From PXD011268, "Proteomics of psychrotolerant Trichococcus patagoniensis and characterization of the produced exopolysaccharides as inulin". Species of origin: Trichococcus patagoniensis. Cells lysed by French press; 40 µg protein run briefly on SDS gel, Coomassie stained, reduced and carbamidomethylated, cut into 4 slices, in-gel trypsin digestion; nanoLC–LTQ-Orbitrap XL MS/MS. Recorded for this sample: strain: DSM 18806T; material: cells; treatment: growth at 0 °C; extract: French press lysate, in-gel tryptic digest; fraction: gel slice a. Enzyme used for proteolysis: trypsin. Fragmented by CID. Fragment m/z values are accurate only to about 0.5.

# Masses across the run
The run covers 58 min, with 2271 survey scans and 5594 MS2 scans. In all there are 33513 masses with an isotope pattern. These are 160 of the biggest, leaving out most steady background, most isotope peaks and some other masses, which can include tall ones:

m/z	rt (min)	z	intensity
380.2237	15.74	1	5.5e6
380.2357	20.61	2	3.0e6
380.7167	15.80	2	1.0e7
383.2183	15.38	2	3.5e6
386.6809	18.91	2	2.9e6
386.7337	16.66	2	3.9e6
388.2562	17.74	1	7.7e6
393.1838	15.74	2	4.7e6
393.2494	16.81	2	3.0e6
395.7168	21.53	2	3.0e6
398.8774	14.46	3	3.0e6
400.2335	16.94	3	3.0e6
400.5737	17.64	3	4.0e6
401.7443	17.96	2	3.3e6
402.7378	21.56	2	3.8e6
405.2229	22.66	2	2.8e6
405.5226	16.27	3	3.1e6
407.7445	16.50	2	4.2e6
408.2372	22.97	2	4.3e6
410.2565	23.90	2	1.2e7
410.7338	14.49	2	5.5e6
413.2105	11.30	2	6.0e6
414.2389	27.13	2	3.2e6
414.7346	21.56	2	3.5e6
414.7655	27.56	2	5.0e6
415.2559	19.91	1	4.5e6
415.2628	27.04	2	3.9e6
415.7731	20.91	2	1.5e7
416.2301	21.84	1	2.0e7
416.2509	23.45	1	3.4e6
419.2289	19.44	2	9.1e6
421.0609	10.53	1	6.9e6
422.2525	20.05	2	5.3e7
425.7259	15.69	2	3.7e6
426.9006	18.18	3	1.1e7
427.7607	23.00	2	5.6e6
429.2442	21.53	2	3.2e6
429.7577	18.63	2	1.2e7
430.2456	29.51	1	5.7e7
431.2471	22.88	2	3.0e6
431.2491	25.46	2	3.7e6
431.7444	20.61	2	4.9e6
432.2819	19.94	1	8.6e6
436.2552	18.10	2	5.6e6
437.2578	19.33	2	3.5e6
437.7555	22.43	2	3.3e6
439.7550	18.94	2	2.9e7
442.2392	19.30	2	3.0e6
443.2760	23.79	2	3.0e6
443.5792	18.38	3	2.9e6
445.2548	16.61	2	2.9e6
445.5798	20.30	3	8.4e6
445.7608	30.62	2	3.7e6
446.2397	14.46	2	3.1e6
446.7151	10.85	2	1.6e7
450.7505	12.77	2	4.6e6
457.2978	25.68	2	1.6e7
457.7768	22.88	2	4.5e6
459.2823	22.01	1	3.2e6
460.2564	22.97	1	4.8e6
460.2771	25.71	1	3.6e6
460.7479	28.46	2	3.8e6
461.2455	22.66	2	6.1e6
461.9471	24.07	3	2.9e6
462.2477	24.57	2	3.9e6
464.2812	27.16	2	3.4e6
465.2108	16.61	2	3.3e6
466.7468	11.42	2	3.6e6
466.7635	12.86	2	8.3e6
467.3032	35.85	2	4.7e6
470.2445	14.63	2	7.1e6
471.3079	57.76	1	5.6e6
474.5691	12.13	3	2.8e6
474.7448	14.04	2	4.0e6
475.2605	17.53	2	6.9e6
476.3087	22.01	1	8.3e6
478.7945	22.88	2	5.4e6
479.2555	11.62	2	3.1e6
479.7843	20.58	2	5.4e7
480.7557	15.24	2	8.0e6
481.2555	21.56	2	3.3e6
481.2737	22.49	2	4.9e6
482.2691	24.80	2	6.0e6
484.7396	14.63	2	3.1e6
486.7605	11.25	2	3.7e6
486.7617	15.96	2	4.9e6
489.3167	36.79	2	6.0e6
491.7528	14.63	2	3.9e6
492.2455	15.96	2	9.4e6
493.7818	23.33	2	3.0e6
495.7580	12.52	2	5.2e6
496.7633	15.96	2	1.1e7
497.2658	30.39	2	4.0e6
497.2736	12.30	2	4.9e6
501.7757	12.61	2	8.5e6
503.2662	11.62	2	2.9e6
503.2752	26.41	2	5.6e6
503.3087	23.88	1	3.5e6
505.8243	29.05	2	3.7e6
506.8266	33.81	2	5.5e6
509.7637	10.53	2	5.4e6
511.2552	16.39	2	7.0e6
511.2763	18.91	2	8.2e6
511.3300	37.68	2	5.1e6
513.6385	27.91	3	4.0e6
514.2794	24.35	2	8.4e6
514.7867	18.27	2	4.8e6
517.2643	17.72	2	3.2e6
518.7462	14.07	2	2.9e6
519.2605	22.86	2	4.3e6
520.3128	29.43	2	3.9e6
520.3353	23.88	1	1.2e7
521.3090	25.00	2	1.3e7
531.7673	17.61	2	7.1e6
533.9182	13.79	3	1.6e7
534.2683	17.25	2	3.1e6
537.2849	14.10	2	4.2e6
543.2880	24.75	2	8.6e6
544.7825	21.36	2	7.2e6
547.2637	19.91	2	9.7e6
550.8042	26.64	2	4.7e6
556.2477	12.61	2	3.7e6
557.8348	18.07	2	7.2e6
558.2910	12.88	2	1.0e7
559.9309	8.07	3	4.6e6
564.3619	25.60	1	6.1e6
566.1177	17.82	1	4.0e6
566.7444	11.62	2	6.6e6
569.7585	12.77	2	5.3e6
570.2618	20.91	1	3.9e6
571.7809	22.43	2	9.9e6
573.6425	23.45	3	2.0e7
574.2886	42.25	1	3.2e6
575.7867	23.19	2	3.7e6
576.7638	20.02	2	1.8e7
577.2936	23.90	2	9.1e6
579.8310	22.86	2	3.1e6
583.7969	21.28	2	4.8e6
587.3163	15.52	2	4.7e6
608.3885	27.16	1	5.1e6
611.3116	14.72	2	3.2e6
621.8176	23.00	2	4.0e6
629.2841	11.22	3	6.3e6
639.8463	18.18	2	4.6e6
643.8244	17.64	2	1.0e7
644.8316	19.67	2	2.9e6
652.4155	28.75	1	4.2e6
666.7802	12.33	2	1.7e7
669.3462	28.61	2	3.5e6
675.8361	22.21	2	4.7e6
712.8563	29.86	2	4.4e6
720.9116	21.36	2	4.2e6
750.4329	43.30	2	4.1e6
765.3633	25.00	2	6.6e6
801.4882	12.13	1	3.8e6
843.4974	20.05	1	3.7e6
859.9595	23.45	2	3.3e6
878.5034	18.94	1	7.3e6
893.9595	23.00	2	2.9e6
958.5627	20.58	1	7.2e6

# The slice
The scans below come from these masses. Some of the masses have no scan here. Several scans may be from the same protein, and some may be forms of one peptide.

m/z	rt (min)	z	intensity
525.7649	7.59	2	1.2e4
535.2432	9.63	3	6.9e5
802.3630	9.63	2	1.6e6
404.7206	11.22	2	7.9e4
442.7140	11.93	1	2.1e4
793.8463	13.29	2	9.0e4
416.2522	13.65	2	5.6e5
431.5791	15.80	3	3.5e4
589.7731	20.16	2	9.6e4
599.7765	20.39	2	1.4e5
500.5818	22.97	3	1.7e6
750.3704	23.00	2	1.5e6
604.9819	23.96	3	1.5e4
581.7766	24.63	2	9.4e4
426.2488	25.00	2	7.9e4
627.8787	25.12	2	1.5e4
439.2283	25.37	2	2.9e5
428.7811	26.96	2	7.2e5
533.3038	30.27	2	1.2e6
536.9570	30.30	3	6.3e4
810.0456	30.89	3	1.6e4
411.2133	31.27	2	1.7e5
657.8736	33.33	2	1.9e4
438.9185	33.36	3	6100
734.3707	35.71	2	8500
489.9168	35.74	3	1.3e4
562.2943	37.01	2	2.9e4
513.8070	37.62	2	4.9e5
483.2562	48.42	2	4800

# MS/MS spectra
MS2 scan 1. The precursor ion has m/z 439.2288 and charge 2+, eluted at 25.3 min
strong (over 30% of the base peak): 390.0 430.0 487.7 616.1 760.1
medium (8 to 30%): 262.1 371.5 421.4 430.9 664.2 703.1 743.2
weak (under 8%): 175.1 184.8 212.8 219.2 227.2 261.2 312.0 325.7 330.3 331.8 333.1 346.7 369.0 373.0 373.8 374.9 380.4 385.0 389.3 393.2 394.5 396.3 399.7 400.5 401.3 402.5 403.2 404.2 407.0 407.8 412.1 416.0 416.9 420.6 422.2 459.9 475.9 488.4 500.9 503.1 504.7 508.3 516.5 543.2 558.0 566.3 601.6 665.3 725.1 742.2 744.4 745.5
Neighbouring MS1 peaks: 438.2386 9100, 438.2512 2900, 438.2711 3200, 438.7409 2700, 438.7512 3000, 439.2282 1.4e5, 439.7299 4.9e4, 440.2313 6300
Sequence: not identified

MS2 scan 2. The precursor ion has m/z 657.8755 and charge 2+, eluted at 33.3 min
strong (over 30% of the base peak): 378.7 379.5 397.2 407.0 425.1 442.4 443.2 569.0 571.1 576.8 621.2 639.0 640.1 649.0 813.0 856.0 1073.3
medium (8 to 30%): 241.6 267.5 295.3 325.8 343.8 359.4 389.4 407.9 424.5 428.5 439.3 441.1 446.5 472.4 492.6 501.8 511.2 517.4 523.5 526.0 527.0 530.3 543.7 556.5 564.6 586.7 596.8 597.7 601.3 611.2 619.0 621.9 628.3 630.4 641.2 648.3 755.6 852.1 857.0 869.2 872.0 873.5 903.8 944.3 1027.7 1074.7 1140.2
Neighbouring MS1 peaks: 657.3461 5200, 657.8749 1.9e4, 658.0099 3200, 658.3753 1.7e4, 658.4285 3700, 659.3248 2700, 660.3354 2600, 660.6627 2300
Sequence: IQSLENIAGTIR
Match probability: 0.99
Fragment matches: 389.4 y3, 517.4 y5, 630.4 y6, 873.5 y8, 1073.3 y10, 601.3 y11 2+, 442.4 b4, 571.1 b5, 1027.7 b10, 425.1 b4-NH3, 649.0 prec-H2O 2+

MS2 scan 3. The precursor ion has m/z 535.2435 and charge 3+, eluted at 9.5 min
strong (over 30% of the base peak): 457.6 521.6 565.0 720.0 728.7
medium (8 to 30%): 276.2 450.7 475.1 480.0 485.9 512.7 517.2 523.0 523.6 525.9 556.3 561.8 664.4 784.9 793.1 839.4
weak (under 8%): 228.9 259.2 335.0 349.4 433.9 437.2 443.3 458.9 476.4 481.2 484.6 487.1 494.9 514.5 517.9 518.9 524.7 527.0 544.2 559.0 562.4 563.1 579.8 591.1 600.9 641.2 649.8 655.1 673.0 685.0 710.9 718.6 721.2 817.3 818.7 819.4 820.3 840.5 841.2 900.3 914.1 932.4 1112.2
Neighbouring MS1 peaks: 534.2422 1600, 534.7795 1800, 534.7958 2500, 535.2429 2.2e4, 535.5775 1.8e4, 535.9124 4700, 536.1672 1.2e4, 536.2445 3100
Sequence: QAADAAEKQESPTEE
Match probability: 0.90
Fragment matches: 475.1 y4, 819.4 y7, 457.6 b9 2+, 521.6 b10 2+, 565.0 b11 2+, 664.4 b13 2+, 728.7 b14 2+, 544.2 y5-H2O, 512.7 b10-H2O 2+, 556.3 b11-H2O 2+, 720.0 b14-H2O 2+

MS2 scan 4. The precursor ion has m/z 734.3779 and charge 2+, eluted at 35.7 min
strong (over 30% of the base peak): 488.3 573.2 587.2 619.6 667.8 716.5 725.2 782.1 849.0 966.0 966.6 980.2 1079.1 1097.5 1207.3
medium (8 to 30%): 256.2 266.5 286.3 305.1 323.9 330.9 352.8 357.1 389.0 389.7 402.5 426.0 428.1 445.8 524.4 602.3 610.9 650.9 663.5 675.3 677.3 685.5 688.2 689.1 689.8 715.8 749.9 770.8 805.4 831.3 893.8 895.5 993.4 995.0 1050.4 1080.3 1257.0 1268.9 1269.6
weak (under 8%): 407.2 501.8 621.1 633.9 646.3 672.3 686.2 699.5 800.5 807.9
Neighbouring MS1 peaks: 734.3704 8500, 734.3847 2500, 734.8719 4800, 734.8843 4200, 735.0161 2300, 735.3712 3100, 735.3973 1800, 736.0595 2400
Sequence: VVGDMALYMVQNK
Match probability: 0.99
Fragment matches: 389.0 y3, 488.3 y4, 782.1 y6, 895.5 y7, 966.6 y8, 1097.5 y9, 1269.6 y11, 256.2 b3, 573.2 b6, 686.2 b7, 980.2 b9, 1207.3 b11, 831.3 b8-H2O, 725.2 prec-H2O 2+

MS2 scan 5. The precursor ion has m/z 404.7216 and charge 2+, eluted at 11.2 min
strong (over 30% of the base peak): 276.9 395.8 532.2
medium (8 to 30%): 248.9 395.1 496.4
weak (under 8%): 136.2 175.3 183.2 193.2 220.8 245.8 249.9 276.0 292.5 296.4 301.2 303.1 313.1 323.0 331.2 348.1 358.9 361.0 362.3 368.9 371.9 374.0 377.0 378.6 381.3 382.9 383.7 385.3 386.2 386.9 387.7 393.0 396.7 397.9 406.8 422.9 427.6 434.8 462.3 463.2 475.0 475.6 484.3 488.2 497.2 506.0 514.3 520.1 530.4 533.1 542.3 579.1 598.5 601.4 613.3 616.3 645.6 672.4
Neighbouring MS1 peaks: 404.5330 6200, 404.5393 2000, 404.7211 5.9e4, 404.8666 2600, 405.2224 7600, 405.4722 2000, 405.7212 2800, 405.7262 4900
Sequence: YLGTAQR
Match probability: 0.90
Fragment matches: 303.1 y2, 374.0 y3, 532.2 y5, 276.9 b2, 506.0 b5, 514.3 y5-H2O, 248.9 a2, 395.8 prec-H2O 2+, 533.1 y5 iso1

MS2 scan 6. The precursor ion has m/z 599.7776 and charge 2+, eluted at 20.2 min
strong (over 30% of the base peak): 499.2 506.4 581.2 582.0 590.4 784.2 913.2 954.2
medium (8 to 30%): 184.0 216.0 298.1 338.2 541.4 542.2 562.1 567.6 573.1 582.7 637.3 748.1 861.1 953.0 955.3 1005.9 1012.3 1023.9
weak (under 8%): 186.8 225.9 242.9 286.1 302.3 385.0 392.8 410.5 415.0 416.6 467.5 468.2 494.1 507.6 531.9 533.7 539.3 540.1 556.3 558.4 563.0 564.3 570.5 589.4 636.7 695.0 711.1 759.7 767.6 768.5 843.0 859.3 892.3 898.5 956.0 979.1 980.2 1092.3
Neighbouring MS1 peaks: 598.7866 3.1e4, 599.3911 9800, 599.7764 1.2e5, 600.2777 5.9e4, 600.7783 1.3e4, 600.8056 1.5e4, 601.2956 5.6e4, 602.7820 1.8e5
Sequence: DAVEM[Oxidation]GELYR
Match probability: 0.99
Fragment matches: 338.2 y2, 637.3 y5, 784.2 y6, 913.2 y7, 1012.3 y8, 506.4 y8 2+, 542.2 y9 2+, 186.8 b2, 286.1 b3, 415.0 b4, 562.1 b5, 748.1 b7, 861.1 b8, 590.4 prec-H2O 2+, 563.0 b5 iso1

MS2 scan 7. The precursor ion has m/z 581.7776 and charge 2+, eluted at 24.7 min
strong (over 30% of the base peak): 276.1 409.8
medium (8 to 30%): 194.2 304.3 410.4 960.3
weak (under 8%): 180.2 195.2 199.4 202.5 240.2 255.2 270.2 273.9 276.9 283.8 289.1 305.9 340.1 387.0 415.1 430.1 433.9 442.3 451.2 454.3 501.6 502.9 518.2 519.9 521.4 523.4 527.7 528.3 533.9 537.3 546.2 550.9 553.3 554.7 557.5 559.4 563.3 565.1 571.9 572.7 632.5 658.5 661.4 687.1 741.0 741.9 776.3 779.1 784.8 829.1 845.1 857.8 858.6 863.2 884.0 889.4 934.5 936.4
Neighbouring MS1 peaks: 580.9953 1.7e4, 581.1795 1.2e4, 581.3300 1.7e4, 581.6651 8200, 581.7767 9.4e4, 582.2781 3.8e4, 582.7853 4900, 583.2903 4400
Sequence: MAALDDEELR
Match probability: 0.90
Fragment matches: 776.3 y6, 889.4 y7, 960.3 y8, 273.9 b3, 572.7 prec-H2O 2+

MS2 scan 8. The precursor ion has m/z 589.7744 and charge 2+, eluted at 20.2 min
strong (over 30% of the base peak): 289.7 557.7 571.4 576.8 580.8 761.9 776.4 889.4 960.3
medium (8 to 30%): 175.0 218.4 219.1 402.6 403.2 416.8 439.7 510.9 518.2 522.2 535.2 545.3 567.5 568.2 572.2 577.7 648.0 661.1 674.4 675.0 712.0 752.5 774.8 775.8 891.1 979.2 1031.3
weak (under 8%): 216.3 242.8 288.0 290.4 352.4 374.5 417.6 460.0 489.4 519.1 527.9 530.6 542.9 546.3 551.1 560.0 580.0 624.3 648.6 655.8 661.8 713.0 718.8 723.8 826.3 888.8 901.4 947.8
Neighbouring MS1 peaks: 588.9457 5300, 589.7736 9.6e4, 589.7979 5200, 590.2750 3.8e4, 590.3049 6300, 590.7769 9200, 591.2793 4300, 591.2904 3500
Against scan 7, the neutral mass is about 15.99 Da heavier. The peaks in common include scan 7's y6, y7 and y8.
Sequence: M[Oxidation]AALDDEELR
Match probability: 0.99
Fragment matches: 175.0 y1, 288.0 y2, 661.1 y5, 776.4 y6, 889.4 y7, 960.3 y8, 1031.3 y9, 219.1 b2, 403.2 b4, 518.2 b5, 891.1 b8, 580.8 prec-H2O 2+, 519.1 b5 iso1

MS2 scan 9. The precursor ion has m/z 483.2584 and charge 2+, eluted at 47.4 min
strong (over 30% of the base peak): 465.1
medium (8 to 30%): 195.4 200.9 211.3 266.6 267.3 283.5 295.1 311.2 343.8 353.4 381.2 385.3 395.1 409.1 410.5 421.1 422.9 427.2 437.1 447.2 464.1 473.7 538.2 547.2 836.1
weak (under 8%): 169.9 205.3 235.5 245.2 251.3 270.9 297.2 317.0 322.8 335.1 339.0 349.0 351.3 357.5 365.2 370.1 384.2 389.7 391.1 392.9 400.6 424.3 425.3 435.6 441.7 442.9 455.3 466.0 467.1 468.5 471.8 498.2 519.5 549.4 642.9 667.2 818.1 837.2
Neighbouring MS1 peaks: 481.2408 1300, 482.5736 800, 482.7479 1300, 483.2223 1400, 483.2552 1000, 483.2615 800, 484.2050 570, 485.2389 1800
Sequence: not identified

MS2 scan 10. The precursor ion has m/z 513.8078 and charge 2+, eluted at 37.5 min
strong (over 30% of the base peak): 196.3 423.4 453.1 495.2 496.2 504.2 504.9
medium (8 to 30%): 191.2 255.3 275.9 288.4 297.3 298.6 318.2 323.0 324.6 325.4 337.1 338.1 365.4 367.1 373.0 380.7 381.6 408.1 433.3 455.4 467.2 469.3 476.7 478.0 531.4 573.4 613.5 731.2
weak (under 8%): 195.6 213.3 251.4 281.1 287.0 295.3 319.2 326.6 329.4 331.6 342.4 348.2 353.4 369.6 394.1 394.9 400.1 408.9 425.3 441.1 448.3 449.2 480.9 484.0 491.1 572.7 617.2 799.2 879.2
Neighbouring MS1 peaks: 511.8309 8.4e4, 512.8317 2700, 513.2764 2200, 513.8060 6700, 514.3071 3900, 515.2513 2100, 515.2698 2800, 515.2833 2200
Sequence: unknown

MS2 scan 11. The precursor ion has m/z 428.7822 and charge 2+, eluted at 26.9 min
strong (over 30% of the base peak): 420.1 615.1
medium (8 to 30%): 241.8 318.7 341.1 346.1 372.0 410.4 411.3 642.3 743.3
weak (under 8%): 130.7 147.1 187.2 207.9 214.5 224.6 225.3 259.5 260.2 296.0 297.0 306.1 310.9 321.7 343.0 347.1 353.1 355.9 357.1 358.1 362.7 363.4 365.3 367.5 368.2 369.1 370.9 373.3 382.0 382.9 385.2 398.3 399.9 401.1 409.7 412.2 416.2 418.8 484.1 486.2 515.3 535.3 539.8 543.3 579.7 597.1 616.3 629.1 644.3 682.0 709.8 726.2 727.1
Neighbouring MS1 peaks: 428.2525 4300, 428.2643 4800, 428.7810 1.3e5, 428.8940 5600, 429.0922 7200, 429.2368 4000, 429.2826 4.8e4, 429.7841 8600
Sequence: LQEIILK
Match probability: 0.99
Fragment matches: 147.1 y1, 486.2 y4, 615.1 y5, 743.3 y6, 372.0 y6 2+, 241.8 b2, 370.9 b3, 484.1 b4, 726.2 y6-NH3, 727.1 y6-NH3 iso1

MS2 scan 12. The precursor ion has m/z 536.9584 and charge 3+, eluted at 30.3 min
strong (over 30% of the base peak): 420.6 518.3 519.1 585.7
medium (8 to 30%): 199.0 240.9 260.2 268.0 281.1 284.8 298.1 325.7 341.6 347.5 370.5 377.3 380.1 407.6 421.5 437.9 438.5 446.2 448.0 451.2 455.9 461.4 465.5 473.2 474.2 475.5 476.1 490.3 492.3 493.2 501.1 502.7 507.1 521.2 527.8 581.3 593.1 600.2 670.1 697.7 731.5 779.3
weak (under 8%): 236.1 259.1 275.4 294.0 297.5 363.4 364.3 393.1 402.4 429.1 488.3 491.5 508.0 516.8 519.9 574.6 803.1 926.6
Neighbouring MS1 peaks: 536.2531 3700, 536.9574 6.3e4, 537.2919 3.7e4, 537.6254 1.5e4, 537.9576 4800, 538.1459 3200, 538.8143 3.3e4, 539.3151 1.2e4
Sequence: unknown

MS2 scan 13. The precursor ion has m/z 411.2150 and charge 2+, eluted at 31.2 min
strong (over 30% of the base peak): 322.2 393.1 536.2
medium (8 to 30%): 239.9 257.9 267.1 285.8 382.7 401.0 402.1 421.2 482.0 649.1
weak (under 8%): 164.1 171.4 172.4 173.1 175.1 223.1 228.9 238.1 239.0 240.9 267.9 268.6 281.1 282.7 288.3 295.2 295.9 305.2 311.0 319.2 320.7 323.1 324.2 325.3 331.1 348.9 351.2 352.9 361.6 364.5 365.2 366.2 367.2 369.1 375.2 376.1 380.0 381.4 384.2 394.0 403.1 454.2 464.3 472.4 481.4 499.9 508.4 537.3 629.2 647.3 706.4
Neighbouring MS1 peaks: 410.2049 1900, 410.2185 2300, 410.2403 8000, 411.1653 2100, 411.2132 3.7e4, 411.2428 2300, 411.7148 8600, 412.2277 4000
Sequence: N[Deamidated]GIDVFR
Match probability: 0.99
Fragment matches: 175.1 y1, 322.2 y2, 421.2 y3, 536.2 y4, 649.1 y5, 706.4 y6, 173.1 b2, 285.8 b3, 401.0 b4, 647.3 b6, 305.2 y2-NH3, 384.2 b4-NH3, 482.0 b5-H2O, 629.2 b6-H2O, 257.9 a3, 537.3 y4 iso1

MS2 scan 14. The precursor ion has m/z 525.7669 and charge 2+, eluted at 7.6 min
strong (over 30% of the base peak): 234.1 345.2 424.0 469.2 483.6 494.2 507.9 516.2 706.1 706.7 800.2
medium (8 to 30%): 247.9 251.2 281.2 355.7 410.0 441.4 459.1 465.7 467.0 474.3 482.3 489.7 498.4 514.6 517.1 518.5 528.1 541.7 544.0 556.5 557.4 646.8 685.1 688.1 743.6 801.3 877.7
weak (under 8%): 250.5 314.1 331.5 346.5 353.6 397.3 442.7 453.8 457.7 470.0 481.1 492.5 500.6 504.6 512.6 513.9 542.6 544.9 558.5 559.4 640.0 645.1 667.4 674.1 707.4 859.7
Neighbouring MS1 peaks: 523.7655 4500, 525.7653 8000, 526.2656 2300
Sequence: IHDQPDPTK
Match probability: 0.99
Fragment matches: 345.2 y3, 557.4 y5, 685.1 y6, 800.2 y7, 469.2 y8 2+, 251.2 b2, 494.2 b4, 706.1 b6, 667.4 y6-H2O, 688.1 b6-H2O, 247.9 y2 or b4 2+, 558.5 y5 iso1, 801.3 y7 iso1

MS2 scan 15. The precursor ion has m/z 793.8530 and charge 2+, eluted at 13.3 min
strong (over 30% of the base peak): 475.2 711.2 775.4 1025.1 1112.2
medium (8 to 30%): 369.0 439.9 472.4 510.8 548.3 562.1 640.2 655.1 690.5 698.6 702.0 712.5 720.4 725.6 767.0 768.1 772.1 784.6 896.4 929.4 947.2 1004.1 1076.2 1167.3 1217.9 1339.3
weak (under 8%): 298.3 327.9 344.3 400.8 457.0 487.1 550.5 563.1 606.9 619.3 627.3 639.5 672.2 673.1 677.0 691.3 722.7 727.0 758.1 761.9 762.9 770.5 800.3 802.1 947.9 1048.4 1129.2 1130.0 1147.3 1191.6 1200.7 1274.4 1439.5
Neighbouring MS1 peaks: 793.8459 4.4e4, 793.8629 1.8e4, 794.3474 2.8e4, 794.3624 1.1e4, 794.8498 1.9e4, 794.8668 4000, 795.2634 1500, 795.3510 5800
Sequence: [Gln->pyro-Glu]-QAADAAEKQESPTEE
Match probability: 0.99
Fragment matches: 475.2 y4, 562.1 y5, 947.2 y8, 1076.2 y9, 1147.3 y10, 369.0 b4, 439.9 b5, 510.8 b6, 640.2 b7, 768.1 b8, 1025.1 b10, 1112.2 b11, 1439.5 b14, 720.4 b14 2+, 457.0 y4-H2O, 673.1 y6-H2O, 802.1 y7-NH3, 1129.2 y10-H2O, 711.2 b14-H2O 2+, 784.6 prec-H2O 2+, 563.1 y5 iso1

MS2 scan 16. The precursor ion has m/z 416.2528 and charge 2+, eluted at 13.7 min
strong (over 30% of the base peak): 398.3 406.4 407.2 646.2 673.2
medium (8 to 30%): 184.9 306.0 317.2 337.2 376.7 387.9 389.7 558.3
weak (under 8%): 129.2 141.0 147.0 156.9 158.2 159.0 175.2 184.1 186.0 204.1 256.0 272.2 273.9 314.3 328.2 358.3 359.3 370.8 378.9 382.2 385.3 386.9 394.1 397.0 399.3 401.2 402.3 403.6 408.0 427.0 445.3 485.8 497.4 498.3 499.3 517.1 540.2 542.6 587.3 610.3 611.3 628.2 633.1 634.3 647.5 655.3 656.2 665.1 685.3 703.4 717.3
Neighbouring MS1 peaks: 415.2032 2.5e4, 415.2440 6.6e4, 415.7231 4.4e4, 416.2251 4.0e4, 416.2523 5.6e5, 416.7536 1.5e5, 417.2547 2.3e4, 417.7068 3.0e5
Sequence: GTDIKLGK
Match probability: 0.95
Fragment matches: 147.0 y1, 204.1 y2, 317.2 y3, 445.3 y4, 558.3 y5, 673.2 y6, 337.2 y6 2+, 387.9 y7 2+, 159.0 b2, 273.9 b3, 628.2 b6, 685.3 b7, 655.3 y6-H2O, 256.0 b3-H2O, 610.3 b6-H2O, 407.2 prec-H2O 2+

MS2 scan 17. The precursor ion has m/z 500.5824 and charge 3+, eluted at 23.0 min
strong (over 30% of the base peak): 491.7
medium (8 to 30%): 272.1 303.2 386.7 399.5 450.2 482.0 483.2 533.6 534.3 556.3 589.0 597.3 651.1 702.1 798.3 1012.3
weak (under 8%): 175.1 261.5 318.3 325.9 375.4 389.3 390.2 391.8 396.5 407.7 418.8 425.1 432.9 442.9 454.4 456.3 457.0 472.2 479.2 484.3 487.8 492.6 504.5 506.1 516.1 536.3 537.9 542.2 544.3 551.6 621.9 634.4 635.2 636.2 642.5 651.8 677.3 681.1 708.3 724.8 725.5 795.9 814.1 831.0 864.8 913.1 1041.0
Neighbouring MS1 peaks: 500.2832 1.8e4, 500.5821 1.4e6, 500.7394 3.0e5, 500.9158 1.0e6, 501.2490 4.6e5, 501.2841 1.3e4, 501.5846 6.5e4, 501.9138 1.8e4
Sequence: VVGDM[Oxidation]ALYM[Oxidation]VQNK
Match probability: 0.99
Fragment matches: 389.3 y3, 798.3 y6, 399.5 y6 2+, 456.3 y7 2+, 491.7 y8 2+, 651.1 y11 2+, 589.0 b6, 702.1 b7, 1012.3 b9, 556.3 b10 2+, 677.3 b12 2+

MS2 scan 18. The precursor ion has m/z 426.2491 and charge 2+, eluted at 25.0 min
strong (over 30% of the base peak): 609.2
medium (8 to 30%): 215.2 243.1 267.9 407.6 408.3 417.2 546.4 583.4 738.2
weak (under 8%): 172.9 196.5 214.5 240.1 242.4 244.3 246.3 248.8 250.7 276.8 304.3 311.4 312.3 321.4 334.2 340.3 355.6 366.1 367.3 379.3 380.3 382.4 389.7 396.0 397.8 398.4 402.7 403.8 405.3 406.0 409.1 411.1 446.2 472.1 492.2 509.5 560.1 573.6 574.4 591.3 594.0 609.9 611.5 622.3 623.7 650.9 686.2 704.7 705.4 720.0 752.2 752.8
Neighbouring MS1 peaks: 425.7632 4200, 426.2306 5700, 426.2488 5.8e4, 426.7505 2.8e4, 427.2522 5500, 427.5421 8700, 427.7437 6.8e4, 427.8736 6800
Sequence: no reliable match

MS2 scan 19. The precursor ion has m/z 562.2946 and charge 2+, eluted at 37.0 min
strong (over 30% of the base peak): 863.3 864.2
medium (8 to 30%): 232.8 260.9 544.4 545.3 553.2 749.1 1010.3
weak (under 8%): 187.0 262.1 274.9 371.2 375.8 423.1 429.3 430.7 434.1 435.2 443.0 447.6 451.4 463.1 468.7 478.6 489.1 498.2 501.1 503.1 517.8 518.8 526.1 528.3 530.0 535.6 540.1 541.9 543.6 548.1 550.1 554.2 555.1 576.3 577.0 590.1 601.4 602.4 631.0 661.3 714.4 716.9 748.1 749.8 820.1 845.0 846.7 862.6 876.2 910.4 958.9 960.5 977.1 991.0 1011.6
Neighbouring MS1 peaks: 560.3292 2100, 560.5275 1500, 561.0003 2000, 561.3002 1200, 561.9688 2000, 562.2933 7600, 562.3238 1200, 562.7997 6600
Sequence: IFDSLNWTK
Match probability: 0.99
Fragment matches: 434.1 y3, 748.1 y6, 863.3 y7, 1010.3 y8, 260.9 b2, 463.1 b4, 876.2 b7, 232.8 a2, 553.2 prec-H2O 2+, 864.2 y7 iso1

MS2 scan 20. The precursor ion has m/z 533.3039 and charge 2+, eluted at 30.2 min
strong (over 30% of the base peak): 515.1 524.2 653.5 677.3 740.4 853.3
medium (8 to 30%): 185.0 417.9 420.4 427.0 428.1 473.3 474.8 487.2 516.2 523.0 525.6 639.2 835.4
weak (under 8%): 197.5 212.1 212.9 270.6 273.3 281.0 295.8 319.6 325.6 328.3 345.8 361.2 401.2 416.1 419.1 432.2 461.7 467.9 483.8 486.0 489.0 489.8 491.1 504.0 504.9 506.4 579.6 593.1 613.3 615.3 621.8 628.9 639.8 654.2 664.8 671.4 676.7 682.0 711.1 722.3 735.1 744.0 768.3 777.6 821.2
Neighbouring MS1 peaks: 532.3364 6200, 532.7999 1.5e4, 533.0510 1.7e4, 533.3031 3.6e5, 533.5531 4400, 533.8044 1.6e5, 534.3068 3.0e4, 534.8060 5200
Sequence: VLLTDTTFR
Match probability: 0.90
Fragment matches: 639.2 y5, 740.4 y6, 853.3 y7, 722.3 y6-H2O, 835.4 y7-H2O, 474.8 y8-H2O 2+, 185.0 a2, 615.3 a6, 427.0 y7 2+ or b4

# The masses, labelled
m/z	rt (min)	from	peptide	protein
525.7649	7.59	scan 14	IHDQPDPTK	rnr
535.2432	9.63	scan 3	QAADAAEKQESPTEE	secA
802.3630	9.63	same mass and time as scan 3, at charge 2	QAADAAEKQESPTEE	secA
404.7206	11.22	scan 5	YLGTAQR	cas9
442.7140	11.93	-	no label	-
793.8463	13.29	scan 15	[Gln->pyro-Glu]-QAADAAEKQESPTEE	secA
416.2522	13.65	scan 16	GTDIKLGK	secA
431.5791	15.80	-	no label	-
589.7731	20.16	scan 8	M[Oxidation]AALDDEELR	secA
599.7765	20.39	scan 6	DAVEM[Oxidation]GELYR	secA
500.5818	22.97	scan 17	VVGDM[Oxidation]ALYM[Oxidation]VQNK	Pyruvate carboxylase (A0A2T5IMW3)
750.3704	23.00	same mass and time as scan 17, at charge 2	VVGDM[Oxidation]ALYM[Oxidation]VQNK	Pyruvate carboxylase (A0A2T5IMW3)
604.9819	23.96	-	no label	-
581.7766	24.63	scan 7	MAALDDEELR	secA
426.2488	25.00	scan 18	no label	-
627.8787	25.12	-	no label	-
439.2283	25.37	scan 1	no label	-
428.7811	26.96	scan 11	LQEIILK	Pyruvate carboxylase (A0A2T5IMW3)
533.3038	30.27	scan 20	VLLTDTTFR	Pyruvate carboxylase (A0A2T5IMW3)
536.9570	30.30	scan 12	no label	-
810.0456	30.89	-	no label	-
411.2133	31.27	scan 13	N[Deamidated]GIDVFR	Pyruvate carboxylase (A0A2T5IMW3)
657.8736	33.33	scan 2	IQSLENIAGTIR	cas9
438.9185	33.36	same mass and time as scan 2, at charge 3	IQSLENIAGTIR	cas9
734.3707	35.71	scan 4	VVGDMALYMVQNK	Pyruvate carboxylase (A0A2T5IMW3)
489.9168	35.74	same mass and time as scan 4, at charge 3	VVGDMALYMVQNK	Pyruvate carboxylase (A0A2T5IMW3)
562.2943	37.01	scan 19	IFDSLNWTK	Pyruvate carboxylase (A0A2T5IMW3)
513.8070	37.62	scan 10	no label	-
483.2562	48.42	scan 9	no label	-

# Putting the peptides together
- Scans 2 and 5: 2 peptides of CRISPR-associated endonuclease Cas9 (cas9, A0A2T5IHJ9). These scans cover residues 190-196 and 629-640 of its 1107 residues.
- Scans 3, 6, 7, 8, 15 and 16: 4 peptides of Protein translocase subunit SecA (secA, A0A2T5IMH3). These scans cover residues 33-42, 137-146, 490-497 and 835-849 of its 849 residues.
- Scans 4, 11, 13, 17, 19 and 20: 5 peptides of Pyruvate carboxylase (C8U37_10548, A0A2T5IMW3). These scans cover residues 529-537, 635-650, 876-888 and 926-932 of its 1143 residues.